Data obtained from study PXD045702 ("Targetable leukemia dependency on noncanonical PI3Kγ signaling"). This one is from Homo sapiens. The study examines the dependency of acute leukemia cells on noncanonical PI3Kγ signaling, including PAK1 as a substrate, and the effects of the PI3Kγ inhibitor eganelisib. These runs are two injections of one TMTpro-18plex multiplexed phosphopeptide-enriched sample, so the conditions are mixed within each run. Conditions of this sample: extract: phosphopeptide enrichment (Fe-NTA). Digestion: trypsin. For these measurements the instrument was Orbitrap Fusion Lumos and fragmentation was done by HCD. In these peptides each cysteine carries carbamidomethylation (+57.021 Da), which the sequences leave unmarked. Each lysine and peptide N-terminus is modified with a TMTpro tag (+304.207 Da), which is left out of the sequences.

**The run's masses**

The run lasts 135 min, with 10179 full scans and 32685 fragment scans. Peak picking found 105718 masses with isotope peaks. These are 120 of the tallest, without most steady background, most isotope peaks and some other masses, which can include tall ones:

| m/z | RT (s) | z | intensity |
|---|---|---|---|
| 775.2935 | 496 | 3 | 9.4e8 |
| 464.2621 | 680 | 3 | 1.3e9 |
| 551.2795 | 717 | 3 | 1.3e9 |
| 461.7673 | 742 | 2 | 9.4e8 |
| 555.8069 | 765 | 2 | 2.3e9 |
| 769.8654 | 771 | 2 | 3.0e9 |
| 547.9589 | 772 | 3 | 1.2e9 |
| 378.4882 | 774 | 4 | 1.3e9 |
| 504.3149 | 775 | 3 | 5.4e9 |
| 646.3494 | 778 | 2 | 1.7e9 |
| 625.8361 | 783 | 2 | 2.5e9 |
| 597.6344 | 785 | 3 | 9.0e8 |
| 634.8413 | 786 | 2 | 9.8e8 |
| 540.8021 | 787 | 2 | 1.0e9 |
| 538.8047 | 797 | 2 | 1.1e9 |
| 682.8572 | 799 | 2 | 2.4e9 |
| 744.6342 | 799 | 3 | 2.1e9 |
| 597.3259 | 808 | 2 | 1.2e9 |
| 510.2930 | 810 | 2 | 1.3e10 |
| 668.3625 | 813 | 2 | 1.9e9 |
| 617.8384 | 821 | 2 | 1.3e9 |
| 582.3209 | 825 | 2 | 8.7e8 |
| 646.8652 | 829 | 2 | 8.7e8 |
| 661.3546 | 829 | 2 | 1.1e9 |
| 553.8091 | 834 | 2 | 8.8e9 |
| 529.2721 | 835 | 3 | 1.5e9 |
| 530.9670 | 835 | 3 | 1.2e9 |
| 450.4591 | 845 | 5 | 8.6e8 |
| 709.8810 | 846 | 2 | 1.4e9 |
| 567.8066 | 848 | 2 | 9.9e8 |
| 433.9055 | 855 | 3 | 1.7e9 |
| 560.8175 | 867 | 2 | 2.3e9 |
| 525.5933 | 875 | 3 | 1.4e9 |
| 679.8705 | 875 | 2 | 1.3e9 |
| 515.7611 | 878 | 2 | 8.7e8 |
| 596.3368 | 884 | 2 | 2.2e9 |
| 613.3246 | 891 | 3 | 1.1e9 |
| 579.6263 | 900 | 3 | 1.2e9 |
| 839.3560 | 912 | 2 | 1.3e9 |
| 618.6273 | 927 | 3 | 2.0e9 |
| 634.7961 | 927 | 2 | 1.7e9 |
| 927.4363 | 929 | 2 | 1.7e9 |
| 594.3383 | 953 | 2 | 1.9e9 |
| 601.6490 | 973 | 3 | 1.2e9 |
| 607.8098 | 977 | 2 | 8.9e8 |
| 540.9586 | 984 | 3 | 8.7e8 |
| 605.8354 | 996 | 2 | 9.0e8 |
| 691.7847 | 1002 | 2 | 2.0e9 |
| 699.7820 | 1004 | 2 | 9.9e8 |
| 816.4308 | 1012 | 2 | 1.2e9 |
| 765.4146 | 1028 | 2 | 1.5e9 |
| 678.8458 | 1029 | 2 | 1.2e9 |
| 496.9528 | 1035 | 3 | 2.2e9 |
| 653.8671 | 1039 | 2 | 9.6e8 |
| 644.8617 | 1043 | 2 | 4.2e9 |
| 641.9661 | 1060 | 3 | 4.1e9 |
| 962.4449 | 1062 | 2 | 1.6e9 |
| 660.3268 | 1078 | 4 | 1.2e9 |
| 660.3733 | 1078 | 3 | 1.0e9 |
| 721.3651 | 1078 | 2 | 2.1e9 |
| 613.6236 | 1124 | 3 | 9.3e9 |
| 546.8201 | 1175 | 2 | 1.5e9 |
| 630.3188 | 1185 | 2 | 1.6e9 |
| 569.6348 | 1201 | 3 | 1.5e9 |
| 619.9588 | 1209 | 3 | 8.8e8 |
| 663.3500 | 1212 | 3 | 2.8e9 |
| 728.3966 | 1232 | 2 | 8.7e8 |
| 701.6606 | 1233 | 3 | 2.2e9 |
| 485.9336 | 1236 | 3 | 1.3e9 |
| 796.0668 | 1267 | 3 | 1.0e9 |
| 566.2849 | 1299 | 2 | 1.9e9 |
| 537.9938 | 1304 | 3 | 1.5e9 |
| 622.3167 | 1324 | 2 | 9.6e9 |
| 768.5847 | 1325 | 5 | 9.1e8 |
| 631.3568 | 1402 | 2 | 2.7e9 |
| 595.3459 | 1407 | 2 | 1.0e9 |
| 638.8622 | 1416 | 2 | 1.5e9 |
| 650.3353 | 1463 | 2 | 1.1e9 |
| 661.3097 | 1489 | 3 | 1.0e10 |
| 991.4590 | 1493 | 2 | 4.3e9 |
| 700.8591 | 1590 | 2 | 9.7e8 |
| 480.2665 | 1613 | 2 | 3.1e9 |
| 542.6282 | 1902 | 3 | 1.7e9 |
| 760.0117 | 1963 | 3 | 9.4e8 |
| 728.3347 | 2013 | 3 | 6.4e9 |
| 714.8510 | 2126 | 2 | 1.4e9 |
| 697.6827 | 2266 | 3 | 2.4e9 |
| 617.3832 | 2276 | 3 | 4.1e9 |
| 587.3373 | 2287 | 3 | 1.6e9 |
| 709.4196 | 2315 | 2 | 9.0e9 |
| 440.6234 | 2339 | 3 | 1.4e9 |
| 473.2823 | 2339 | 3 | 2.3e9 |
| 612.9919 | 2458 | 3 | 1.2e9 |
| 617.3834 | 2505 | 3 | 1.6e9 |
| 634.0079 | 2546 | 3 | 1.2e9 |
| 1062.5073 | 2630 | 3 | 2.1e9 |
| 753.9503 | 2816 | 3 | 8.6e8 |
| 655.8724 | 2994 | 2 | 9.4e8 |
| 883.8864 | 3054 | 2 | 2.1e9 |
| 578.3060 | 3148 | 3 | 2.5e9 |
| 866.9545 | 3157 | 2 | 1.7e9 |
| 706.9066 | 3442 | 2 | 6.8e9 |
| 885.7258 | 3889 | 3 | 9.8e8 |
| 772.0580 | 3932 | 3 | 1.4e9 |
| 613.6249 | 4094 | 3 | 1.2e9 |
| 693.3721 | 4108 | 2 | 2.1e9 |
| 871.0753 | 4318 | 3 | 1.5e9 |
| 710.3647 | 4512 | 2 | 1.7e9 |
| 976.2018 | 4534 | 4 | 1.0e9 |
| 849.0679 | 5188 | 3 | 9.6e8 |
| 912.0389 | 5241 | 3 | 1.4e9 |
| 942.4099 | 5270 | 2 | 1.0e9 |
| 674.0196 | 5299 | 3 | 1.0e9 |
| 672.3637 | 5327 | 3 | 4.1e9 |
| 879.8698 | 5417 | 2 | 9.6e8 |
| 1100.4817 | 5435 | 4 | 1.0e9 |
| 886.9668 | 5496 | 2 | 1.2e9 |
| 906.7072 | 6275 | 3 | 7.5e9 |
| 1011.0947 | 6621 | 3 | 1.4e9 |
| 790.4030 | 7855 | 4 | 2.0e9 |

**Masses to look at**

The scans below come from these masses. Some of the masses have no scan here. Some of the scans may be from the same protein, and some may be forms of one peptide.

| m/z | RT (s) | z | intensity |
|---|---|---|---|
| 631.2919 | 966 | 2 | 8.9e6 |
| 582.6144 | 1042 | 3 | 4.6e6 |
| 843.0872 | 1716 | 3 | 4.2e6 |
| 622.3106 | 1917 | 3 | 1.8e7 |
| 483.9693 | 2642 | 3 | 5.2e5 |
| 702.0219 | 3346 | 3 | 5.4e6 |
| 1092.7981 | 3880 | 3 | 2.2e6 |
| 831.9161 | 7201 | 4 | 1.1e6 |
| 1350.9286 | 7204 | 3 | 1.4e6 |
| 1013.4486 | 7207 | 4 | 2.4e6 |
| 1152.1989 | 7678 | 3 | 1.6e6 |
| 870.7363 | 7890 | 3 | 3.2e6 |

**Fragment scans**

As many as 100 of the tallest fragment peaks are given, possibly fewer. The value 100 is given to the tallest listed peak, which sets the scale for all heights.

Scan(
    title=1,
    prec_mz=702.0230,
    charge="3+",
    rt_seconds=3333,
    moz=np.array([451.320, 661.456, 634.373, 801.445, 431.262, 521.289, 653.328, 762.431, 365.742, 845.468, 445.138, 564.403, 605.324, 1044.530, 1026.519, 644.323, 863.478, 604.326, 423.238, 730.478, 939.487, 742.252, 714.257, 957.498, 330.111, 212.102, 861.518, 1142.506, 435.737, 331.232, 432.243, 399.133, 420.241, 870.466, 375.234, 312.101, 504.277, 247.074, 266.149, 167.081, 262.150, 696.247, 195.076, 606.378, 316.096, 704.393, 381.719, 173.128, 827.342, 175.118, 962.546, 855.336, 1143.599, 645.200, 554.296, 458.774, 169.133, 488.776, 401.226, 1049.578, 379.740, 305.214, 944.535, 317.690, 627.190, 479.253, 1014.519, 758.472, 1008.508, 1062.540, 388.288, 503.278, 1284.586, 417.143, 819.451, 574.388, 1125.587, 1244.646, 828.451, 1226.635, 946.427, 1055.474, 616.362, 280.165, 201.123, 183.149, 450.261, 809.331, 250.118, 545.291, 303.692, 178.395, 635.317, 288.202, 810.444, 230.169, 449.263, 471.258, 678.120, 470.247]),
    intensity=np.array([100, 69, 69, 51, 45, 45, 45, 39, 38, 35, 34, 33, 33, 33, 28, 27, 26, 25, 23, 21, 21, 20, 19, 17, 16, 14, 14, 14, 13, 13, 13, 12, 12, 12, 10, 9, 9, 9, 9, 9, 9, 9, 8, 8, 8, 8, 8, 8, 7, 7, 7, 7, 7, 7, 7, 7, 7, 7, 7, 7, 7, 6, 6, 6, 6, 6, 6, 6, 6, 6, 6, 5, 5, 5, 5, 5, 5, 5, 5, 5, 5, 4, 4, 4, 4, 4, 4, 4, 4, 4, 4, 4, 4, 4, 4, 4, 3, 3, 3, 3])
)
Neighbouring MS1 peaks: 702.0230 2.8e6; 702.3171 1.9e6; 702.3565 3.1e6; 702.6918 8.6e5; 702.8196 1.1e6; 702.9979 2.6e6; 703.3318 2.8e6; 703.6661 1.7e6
Explained peaks: 634.373 = b(3), 801.445 = y(7), 521.289 = b(2), 762.431 = b(4), 845.468 = b(5)-H2O, 605.324 = y(5), 1044.530 = y(10)-H3PO4, 863.478 = b(5), 957.498 = y(9)-H3PO4, 1142.506 = y(10), 435.737 = y(8)-H3PO4++, 420.241 = b(1), 870.466 = y(8)-H3PO4, 375.234 = y(3), 504.277 = y(4), 262.150 = y(2), 606.378 = a(3), 704.393 = y(6), 175.118 = y(1), 962.546 = b(6), 1143.599 = y(11)-H3PO4, 401.226 = y(7)++, 1049.578 = b(7), 305.214 = tag ion, 944.535 = b(6)-H2O, 479.253 = y(9)-H3PO4++, 503.278 = b(2)-H2O, 1244.646 = y(12)-H3PO4, 1055.474 = y(9), 616.362 = b(3)-H2O
Putative IDs: {"DTLQTVSSS[+79.9663]PVTEISR": "98%"}
Protein: Ligand-dependent nuclear receptor-interacting factor 1 (LRIF1, Q5T3J3)

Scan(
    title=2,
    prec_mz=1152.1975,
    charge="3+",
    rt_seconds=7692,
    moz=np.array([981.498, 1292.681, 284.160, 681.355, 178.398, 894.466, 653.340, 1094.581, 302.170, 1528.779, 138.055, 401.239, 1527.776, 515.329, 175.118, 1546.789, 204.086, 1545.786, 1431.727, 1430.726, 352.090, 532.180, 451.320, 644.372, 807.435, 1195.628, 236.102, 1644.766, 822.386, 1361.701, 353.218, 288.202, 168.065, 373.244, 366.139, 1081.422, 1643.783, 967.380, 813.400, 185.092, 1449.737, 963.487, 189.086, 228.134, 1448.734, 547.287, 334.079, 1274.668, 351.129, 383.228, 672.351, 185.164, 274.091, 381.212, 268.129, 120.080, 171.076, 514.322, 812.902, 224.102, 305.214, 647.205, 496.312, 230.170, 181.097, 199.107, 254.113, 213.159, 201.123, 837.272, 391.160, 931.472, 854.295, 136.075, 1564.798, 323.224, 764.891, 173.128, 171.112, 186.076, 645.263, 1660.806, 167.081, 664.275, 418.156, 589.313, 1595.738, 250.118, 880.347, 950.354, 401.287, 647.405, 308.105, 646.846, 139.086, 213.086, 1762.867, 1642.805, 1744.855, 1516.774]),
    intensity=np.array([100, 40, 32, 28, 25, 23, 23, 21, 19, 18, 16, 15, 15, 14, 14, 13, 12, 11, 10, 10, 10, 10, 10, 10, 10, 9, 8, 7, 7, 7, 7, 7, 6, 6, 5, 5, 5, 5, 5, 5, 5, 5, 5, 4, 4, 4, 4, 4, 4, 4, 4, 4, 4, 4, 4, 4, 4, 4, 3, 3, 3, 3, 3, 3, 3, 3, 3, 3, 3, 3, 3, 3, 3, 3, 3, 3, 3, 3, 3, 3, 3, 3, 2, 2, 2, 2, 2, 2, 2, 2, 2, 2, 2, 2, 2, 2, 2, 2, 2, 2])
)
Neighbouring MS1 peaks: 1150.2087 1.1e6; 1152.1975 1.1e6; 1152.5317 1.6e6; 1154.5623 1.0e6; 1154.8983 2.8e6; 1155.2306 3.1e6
Explained peaks: -
Putative IDs: unidentified

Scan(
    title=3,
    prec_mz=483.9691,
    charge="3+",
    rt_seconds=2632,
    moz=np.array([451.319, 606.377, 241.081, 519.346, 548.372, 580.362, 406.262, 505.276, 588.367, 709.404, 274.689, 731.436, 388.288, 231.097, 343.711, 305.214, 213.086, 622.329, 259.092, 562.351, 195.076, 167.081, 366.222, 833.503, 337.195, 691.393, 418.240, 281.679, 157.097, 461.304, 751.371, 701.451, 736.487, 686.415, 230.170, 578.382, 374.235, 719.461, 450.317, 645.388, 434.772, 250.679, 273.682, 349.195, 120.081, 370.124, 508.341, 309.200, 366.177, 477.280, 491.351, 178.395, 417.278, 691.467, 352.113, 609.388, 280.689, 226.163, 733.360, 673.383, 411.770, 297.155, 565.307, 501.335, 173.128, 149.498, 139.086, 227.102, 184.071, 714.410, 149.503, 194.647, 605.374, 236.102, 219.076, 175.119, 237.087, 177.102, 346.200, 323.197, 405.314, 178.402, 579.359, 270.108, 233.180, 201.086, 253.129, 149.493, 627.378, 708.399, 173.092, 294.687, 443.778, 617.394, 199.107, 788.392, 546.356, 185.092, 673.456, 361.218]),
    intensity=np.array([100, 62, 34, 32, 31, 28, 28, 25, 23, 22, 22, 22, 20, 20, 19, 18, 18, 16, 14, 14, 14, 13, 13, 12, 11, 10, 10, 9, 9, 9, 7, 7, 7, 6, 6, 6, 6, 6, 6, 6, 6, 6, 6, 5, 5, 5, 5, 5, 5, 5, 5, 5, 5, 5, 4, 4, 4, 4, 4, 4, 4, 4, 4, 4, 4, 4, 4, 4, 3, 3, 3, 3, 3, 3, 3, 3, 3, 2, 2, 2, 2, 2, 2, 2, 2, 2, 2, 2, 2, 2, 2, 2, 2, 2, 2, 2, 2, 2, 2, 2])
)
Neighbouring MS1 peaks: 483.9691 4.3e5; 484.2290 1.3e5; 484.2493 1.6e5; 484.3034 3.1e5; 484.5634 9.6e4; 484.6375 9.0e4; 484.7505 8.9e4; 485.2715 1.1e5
Explained peaks: -
Putative IDs: no reliable match

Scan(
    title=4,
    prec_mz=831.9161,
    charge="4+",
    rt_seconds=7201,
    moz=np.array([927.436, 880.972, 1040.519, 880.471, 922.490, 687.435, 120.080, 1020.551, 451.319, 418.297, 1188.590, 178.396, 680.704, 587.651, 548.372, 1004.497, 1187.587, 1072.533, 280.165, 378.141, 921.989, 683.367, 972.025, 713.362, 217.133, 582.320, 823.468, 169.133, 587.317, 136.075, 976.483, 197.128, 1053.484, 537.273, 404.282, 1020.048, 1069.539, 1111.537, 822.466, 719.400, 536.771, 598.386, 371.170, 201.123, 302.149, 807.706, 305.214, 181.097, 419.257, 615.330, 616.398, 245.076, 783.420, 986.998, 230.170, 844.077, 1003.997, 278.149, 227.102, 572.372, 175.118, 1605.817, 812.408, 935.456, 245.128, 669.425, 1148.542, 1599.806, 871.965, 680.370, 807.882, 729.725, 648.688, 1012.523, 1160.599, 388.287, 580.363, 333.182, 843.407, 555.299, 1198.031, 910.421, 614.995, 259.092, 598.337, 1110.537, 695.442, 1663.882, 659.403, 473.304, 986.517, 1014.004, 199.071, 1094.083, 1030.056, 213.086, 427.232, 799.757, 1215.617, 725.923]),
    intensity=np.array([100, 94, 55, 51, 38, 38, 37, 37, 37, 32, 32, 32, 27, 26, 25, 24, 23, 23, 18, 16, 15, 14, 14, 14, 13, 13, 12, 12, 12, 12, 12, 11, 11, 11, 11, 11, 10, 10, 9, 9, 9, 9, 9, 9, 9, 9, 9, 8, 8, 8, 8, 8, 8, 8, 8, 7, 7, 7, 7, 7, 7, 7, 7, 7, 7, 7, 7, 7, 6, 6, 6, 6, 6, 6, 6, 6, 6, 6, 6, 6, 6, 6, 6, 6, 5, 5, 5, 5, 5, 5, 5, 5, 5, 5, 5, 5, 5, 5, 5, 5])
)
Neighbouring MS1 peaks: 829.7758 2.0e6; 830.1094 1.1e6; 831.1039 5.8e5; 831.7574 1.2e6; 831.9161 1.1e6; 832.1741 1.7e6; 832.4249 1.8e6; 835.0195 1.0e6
Explained peaks: 927.436 = b(5), 880.972 = y(12)++ M+1, 1040.519 = b(6), 880.471 = y(12)++, 922.490 = y(13)-H3PO4++ M+1, 120.080 = imm(F), 1020.551 = y(15)-H3PO4++ M+1, 451.319 = y(1), 1188.590 = b(7) M+1, 587.651 = y(12)+++ M+1, 1187.587 = b(7), 378.141 = internal PVT[+79.9663], 921.989 = y(13)-H3PO4++, 683.367 = b(3), 582.320 = b(2), 587.317 = y(12)+++, 136.075 = imm(Y), 1020.048 = y(15)-H3PO4++, 305.214 = tag ion, 419.257 = b(1), 783.420 = y(10)++, 812.408 = b(4), 871.965 = y(12)-NH3++, 1012.523 = a(6), 580.363 = y(2)
Putative IDs: {"NYTEDIFPVT[+79.9663]PPELEETIRDEK with an M+1 precursor": "90%"}
Protein: Ligand-dependent nuclear receptor-interacting factor 1 (LRIF1, Q5T3J3)

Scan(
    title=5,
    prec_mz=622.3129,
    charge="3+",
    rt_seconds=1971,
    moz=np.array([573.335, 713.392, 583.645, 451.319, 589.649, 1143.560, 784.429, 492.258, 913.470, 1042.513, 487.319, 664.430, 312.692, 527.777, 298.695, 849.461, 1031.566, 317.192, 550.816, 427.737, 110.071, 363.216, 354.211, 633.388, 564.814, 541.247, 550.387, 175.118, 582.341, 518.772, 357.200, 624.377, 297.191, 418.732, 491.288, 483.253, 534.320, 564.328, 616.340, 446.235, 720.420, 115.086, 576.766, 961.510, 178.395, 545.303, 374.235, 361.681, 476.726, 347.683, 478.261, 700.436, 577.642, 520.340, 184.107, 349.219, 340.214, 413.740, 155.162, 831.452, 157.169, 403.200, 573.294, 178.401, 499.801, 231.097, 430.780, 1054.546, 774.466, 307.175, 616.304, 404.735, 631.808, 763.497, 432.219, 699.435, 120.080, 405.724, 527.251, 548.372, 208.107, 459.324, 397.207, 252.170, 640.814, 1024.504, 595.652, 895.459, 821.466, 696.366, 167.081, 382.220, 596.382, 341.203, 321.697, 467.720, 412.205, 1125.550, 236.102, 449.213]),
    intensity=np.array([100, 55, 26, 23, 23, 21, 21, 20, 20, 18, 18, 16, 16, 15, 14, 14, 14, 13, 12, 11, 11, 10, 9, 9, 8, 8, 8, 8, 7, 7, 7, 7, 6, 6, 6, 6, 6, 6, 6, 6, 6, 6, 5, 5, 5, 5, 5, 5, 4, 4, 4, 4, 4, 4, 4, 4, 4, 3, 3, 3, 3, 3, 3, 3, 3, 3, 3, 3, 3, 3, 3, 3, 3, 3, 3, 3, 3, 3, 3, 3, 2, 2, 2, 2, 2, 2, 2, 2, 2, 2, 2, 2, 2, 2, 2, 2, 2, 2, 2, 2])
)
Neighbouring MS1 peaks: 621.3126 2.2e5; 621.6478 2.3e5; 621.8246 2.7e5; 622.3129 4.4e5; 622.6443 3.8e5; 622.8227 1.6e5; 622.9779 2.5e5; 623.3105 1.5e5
Explained peaks: 713.392 = y(7), 589.649 = precursor-H3PO4+++, 1143.560 = y(11), 784.429 = y(8), 492.258 = b(6)-H3PO4++, 913.470 = y(9), 1042.513 = y(10), 487.319 = b(2)-H3PO4, 312.692 = b(3)-H3PO4++, 527.777 = b(7)-H3PO4++, 317.192 = y(3), 427.737 = b(5)-H3PO4++, 110.071 = imm(H), 363.216 = b(4)-H3PO4++, 541.247 = b(6)++, 175.118 = y(1), 357.200 = y(7)++, 624.377 = b(3)-H3PO4, 616.340 = y(6), 576.766 = b(7)++, 545.303 = y(5), 361.681 = b(3)++, 476.726 = b(5)++, 403.200 = b(4)-H2O++, 231.097 = internal TE, 1054.546 = b(7)-H3PO4, 616.304 = precursor-H2O+++, 631.808 = y(12)-H2O++, 432.219 = y(4), 397.207 = internal PALD, 640.814 = y(12)++, 1024.504 = y(10)-H2O, 895.459 = y(9)-H2O, 696.366 = y(7)-NH3, 467.720 = b(5)-H2O++, 412.205 = b(4)++, 1125.550 = y(11)-H2O
Putative IDs: {"S[+79.9663]LHTEEAPALDAAR": "90%"}
Protein: IQ motif and SEC7 domain-containing protein 1 (IQSEC1, Q6DN90)

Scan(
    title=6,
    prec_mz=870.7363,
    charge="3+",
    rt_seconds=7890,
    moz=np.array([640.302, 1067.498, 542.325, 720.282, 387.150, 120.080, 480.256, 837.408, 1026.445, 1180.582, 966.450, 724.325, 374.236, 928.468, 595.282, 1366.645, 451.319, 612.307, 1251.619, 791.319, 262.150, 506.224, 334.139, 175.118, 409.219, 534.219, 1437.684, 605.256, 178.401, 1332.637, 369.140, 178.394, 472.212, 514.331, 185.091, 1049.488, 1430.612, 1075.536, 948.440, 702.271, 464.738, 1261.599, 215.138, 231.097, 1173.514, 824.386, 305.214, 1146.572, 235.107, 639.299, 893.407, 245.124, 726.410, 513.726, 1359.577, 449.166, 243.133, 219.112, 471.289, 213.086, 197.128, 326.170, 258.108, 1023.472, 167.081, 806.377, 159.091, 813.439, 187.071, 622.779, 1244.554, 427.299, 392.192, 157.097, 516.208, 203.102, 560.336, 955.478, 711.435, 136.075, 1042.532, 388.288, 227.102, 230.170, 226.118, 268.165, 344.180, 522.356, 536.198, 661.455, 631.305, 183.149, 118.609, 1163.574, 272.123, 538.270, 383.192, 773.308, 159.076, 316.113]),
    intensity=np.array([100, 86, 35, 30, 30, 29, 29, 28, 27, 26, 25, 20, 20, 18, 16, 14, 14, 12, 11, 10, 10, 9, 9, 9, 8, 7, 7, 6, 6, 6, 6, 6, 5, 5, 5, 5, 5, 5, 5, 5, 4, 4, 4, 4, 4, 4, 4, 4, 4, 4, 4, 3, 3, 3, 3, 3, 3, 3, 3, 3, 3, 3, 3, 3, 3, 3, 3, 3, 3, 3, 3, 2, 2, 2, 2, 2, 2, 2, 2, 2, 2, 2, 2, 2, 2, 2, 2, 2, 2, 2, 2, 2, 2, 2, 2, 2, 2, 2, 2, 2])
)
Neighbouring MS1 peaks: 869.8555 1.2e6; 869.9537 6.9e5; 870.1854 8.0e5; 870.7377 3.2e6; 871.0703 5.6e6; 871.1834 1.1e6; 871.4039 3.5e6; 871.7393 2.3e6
Explained peaks: 640.302 = b(3), 1067.498 = y(9), 542.325 = b(3)-H3PO4, 387.150 = internal PSSD, 120.080 = imm(F), 480.256 = y(4), 837.408 = y(7), 1026.445 = b(7), 1180.582 = y(10), 966.450 = y(8), 724.325 = y(6), 928.468 = b(7)-H3PO4, 595.282 = y(5), 1366.645 = y(12), 612.307 = a(3), 1251.619 = y(11), 262.150 = y(2), 334.139 = internal DFA, 175.118 = y(1), 409.219 = y(3), 534.219 = internal PSSDF, 1437.684 = y(13), 605.256 = internal PSSDFA, 1332.637 = b(11)-H3PO4, 472.212 = b(1), 185.091 = internal PS, 1049.488 = y(9)-H2O, 1430.612 = b(11), 1075.536 = b(8)-H3PO4, 948.440 = y(8)-H2O, 1261.599 = b(10)-H3PO4, 215.138 = internal IT, 231.097 = internal TE, 1173.514 = b(8), 824.386 = b(5), 305.214 = tag ion, 1146.572 = b(9)-H3PO4, 235.107 = internal FS, 893.407 = b(6)-H2O, 245.124 = y(2)-NH3, 726.410 = b(5)-H3PO4, 1359.577 = b(10), 449.166 = internal DFAD, 243.133 = internal EL, 219.112 = internal FA, 471.289 = b(2)-H3PO4, 213.086 = internal TE-H2O, 197.128 = internal IT-H2O, 326.170 = internal ITE-H2O, 258.108 = internal ADA, 167.081 = internal PS-H2O, 806.377 = b(5)-H2O, 813.439 = b(6)-H3PO4, 187.071 = internal AD, 1244.554 = b(9), 392.192 = y(3)-NH3, 157.097 = internal PS-CO, 203.102 = internal TE-CO, 344.180 = internal ITE, 272.123 = internal PSS, 159.076 = internal AD-CO, 316.113 = internal EDA
Putative IDs: {"S[+79.9663]PAPSSDFADAITELEDAFSR": "99%"}
Protein: IQ motif and SEC7 domain-containing protein 1 (IQSEC1, Q6DN90)

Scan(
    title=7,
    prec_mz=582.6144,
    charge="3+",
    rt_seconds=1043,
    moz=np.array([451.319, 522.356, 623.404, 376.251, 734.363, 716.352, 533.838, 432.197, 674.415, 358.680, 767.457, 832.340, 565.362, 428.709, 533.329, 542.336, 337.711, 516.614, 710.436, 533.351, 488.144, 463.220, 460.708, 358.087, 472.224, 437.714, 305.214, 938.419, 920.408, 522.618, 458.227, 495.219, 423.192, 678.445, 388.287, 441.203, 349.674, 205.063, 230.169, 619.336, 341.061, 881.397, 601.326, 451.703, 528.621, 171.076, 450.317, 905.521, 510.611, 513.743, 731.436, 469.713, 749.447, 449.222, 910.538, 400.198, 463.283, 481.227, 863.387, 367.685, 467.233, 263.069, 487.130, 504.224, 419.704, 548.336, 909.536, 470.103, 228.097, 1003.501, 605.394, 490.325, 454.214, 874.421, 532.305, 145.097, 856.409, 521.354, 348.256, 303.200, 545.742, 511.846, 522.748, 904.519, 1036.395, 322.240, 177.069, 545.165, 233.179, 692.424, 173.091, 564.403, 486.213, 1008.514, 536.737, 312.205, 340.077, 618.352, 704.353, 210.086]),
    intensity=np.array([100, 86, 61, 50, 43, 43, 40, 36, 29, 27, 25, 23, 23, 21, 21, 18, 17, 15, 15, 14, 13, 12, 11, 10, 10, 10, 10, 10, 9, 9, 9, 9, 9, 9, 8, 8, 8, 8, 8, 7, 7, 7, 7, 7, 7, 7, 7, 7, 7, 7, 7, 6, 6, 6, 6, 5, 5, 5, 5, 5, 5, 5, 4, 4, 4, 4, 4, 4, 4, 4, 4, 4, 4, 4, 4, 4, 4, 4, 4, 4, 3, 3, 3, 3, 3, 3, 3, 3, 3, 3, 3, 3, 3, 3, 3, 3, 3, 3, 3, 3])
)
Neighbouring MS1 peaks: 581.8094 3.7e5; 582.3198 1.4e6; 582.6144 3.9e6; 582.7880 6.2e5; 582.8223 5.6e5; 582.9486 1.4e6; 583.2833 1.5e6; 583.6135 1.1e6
Explained peaks: 451.319 = y(1), 522.356 = y(2), 623.404 = y(3), 376.251 = b(1), 734.363 = b(5)-H3PO4, 767.457 = y(5), 832.340 = b(5), 710.436 = y(4), 305.214 = tag ion, 938.419 = b(7)-H3PO4, 619.336 = b(4)-H3PO4, 881.397 = b(6)-H3PO4, 749.447 = y(5)-H2O, 463.283 = b(2), 605.394 = y(3)-H2O, 532.305 = b(3)-H3PO4, 348.256 = a(1), 303.200 = y(3)-H2O++, 1036.395 = b(7), 692.424 = y(4)-H2O, 312.205 = y(3)++
Putative IDs: {"ASS[+79.9663]SDM[+15.9949]GSTAK": "55%", "ASSS[+79.9663]DM[+15.9949]GSTAK": "45%"}
The site of the modification is ambiguous.
Protein: DNA topoisomerase 3-alpha (TOP3A, Q13472)

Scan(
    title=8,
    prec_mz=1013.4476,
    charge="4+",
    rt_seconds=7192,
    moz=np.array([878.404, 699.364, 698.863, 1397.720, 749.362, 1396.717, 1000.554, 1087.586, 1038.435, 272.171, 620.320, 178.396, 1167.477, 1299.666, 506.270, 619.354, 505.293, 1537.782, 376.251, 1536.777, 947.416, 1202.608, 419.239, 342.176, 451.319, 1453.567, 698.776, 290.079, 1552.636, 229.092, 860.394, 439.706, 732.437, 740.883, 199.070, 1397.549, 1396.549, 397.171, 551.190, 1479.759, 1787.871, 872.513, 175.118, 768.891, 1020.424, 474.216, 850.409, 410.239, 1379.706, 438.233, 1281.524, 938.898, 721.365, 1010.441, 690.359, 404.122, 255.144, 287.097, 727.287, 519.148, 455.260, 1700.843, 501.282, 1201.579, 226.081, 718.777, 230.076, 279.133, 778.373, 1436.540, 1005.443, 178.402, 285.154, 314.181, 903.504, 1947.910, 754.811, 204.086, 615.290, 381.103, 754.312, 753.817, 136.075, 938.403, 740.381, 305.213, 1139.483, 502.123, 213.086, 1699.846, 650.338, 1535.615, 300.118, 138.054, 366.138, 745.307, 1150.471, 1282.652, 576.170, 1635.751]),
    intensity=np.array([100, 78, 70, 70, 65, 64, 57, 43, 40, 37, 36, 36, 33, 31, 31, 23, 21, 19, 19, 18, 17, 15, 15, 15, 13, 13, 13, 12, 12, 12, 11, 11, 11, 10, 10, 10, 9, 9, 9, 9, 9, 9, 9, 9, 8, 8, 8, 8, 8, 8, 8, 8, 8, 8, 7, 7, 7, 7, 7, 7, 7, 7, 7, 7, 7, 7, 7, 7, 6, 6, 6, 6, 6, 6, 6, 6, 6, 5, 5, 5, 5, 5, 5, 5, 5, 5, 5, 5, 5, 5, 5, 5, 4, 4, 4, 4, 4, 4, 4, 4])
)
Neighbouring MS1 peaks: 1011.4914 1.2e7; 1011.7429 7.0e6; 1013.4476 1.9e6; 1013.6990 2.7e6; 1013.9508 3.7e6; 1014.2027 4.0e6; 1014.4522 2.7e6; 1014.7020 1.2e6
Explained peaks: 878.404 = b(5), 699.364 = y(13)++ M+1, 698.863 = y(13)++, 1397.720 = y(13) M+1, 749.362 = b(4), 1396.717 = y(13), 1000.554 = y(9), 1087.586 = y(10), 1038.435 = b(6), 272.171 = y(2), 620.320 = b(3), 1167.477 = b(7), 1299.666 = y(12), 506.270 = y(4), 619.354 = y(5), 505.293 = b(2), 1537.782 = y(15)-H3PO4 M+1, 376.251 = b(1), 1536.777 = y(15)-H3PO4, 1202.608 = y(11), 419.239 = y(3), 342.176 = internal GGNL, 1453.567 = b(10), 290.079 = internal EC, 1552.636 = b(11), 229.092 = internal GGN, 860.394 = b(5)-H2O, 732.437 = y(6), 1397.549 = b(9) M+1, 1396.549 = b(9), 397.171 = internal PPDS, 1479.759 = y(14)-H3PO4, 175.118 = y(1), 768.891 = y(15)-H3PO4++, 1020.424 = b(6)-H2O, 850.409 = a(5), 1281.524 = b(8), 721.365 = a(4), 1010.441 = a(6), 404.122 = internal CEN, 255.144 = y(2)-NH3, 287.097 = internal NDG, 519.148 = internal CEND, 1700.843 = y(16)-H3PO4 M+1, 230.076 = internal ND, 1436.540 = b(10)-NH3, 285.154 = internal GNL, 903.504 = y(8), 136.075 = imm(Y), 740.381 = y(14)-H3PO4++, 305.213 = tag ion, 1139.483 = a(7), 213.086 = internal PD, 1699.846 = y(16)-H3PO4, 650.338 = y(12)++, 1535.615 = b(11)-NH3, 300.118 = internal PDS
Putative IDs: {"AEDEECENDGVGGNLLCSYGT[+79.9663]PPDSPGNLLSFPR": "99%"}
Protein: Phosphatidylinositol 5-phosphate 4-kinase type-2 beta (PIP4K2B, P78356)

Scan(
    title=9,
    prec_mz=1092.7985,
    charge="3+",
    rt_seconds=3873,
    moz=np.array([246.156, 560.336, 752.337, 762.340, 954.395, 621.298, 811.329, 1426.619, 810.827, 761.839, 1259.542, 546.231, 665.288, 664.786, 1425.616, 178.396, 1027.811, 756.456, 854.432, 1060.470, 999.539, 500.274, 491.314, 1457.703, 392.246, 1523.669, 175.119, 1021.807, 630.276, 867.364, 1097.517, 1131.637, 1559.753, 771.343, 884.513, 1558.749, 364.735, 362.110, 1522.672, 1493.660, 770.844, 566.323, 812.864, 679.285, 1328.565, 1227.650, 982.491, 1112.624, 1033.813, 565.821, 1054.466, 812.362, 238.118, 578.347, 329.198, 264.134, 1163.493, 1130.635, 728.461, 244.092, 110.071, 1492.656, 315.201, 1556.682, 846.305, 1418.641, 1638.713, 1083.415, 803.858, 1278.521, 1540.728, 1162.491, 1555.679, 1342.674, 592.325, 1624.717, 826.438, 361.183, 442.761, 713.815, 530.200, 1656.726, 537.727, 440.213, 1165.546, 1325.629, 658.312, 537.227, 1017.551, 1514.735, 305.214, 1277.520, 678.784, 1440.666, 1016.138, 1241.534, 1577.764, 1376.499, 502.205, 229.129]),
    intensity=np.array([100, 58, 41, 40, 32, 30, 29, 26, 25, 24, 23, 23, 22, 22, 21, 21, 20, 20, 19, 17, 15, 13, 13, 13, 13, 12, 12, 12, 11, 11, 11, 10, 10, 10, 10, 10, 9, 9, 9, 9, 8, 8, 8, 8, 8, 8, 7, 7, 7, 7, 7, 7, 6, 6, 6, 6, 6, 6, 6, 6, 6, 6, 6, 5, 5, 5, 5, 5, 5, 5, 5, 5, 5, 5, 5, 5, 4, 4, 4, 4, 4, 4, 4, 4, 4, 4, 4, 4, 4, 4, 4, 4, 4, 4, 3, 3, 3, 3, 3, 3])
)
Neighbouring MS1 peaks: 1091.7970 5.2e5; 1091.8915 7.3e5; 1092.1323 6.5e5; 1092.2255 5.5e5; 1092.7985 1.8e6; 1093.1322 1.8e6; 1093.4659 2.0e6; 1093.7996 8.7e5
Explained peaks: 246.156 = y(2), 560.336 = b(3)-H3PO4, 752.337 = y(6), 762.340 = y(14)-H3PO4++ M+1, 954.395 = y(8), 621.298 = y(5), 811.329 = y(14)++ M+1, 1426.619 = y(13)-H3PO4 M+1, 810.827 = y(14)++, 761.839 = y(14)-H3PO4++, 1259.542 = y(11), 546.231 = y(9)++, 665.288 = y(12)-H3PO4++ M+1, 664.786 = y(12)-H3PO4++, 1425.616 = y(13)-H3PO4, 756.456 = b(5)-H3PO4, 854.432 = b(5), 999.539 = b(7)-H3PO4, 491.314 = b(2), 1457.703 = b(11)-H3PO4, 392.246 = b(1), 1523.669 = y(14)-H3PO4 M+1, 175.119 = y(1), 630.276 = y(11)++, 867.364 = y(7), 1097.517 = b(7), 1559.753 = b(12)-H3PO4 M+1, 884.513 = b(6)-H3PO4, 1558.749 = b(12)-H3PO4, 362.110 = internal PPS[+79.9663], 1522.672 = y(14)-H3PO4, 812.864 = y(15)-H3PO4++ M+1, 1227.650 = b(9)-H3PO4, 982.491 = b(6), 1112.624 = b(8)-H3PO4, 812.362 = y(15)-H3PO4++, 1163.493 = y(10) M+1, 244.092 = internal QD, 110.071 = imm(H), 1556.682 = b(11) M+1, 1638.713 = b(12)-H2O, 1162.491 = y(10), 1555.679 = b(11), 1342.674 = b(10)-H3PO4, 826.438 = a(5), 361.183 = y(3), 530.200 = internal PPS[+79.9663]PA, 1656.726 = b(12), 537.727 = y(9)-H2O++ M+1, 440.213 = internal PVQD, 1325.629 = b(9), 658.312 = b(3), 537.227 = y(9)-H2O++, 305.214 = tag ion, 1440.666 = b(10), 1241.534 = y(11)-H2O, 229.129 = y(2)-NH3
Putative IDs: {"SVS[+79.9663]PVQDLDDDTPPS[+79.9663]PAHSDMPYDAR": "99%"}
Protein: Forkhead box protein N3 (FOXN3, O00409)

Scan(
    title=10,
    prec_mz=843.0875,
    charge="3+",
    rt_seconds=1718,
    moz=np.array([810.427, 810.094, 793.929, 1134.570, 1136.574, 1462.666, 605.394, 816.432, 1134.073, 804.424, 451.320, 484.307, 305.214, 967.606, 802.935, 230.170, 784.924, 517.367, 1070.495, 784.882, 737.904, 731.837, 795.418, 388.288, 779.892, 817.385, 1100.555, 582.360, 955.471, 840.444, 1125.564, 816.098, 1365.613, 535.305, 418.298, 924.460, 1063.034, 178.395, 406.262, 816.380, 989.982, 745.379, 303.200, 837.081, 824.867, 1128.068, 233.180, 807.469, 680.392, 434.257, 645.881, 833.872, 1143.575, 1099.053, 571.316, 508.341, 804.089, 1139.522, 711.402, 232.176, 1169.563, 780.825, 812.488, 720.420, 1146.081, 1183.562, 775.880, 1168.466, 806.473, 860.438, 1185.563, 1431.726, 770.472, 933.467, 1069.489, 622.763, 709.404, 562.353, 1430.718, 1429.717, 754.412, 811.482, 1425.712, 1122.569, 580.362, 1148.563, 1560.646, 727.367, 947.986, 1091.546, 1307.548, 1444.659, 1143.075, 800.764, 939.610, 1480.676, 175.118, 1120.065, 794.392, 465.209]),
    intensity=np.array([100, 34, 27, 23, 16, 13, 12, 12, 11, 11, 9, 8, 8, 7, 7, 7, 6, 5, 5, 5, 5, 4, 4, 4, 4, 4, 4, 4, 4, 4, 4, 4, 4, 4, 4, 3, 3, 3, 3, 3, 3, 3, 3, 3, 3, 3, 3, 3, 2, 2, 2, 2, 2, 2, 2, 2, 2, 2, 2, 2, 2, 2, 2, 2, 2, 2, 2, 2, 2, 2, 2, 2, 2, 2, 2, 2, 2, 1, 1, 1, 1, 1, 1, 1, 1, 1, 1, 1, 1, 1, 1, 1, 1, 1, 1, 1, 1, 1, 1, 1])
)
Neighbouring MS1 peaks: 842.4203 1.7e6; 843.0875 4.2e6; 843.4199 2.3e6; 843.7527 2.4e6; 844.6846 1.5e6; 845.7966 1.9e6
Explained peaks: 810.427 = precursor-H3PO4+++, 1462.666 = y(10)-H3PO4, 451.320 = y(1), 484.307 = b(3)++, 305.214 = tag ion, 967.606 = b(3), 1070.495 = y(6), 737.904 = b(8)-H3PO4++, 731.837 = y(10)-H3PO4++, 795.418 = b(9)-H3PO4++, 582.360 = y(2), 955.471 = y(5), 840.444 = y(4), 1365.613 = y(9)-H3PO4, 535.305 = b(2), 924.460 = b(11)-H3PO4++, 406.262 = b(1), 989.982 = b(12)-H3PO4++, 837.081 = precursor-H2O+++, 680.392 = b(7)-H3PO4++, 645.881 = b(6)++, 1139.522 = y(7)-H3PO4, 711.402 = y(3), 780.825 = y(10)++, 1560.646 = y(10), 947.986 = y(11)-H3PO4++, 939.610 = a(3)
Putative IDs: {"TEKPPES[+79.9663]DDEEMK": "99%"}
Protein: Forkhead box protein N3 (FOXN3, O00409)

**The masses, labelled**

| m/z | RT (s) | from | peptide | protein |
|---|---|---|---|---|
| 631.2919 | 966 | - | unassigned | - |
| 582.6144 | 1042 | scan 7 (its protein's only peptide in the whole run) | ASS[+79.9663]SDM[+15.9949]GSTAK (site uncertain) | TOP3A (rests on one peptide) |
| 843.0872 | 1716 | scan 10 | TEKPPES[+79.9663]DDEEMK | FOXN3 |
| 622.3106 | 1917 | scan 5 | S[+79.9663]LHTEEAPALDAAR | IQSEC1 |
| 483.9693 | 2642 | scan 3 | unassigned | - |
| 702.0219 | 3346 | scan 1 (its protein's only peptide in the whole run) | DTLQTVSSS[+79.9663]PVTEISR | LRIF1 (rests on one peptide) |
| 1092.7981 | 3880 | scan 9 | SVS[+79.9663]PVQDLDDDTPPS[+79.9663]PAHSDMPYDAR | FOXN3 |
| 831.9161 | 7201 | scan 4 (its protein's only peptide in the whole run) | NYTEDIFPVT[+79.9663]PPELEETIRDEK with an M+1 precursor | LRIF1 (rests on one peptide) |
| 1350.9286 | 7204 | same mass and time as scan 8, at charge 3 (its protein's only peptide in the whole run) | AEDEECENDGVGGNLLCSYGT[+79.9663]PPDSPGNLLSFPR | PIP4K2B (rests on one peptide) |
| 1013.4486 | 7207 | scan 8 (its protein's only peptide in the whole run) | AEDEECENDGVGGNLLCSYGT[+79.9663]PPDSPGNLLSFPR | PIP4K2B (rests on one peptide) |
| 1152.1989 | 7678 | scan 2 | unassigned | - |
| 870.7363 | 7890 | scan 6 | S[+79.9663]PAPSSDFADAITELEDAFSR | IQSEC1 |

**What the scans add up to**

- Scans 1 and 4: 2 peptides of Ligand-dependent nuclear receptor-interacting factor 1 (LRIF1, Q5T3J3). These scans cover residues 394-409 and 723-744 of its 769 residues.
- Scans 5 and 6: 2 peptides of IQ motif and SEC7 domain-containing protein 1 (IQSEC1, Q6DN90). These scans cover residues 225-245 and 262-275 of its 963 residues.
- Scans 9 and 10: 2 peptides of Forkhead box protein N3 (FOXN3, O00409). These scans cover residues 83-108 and 442-454 of its 490 residues.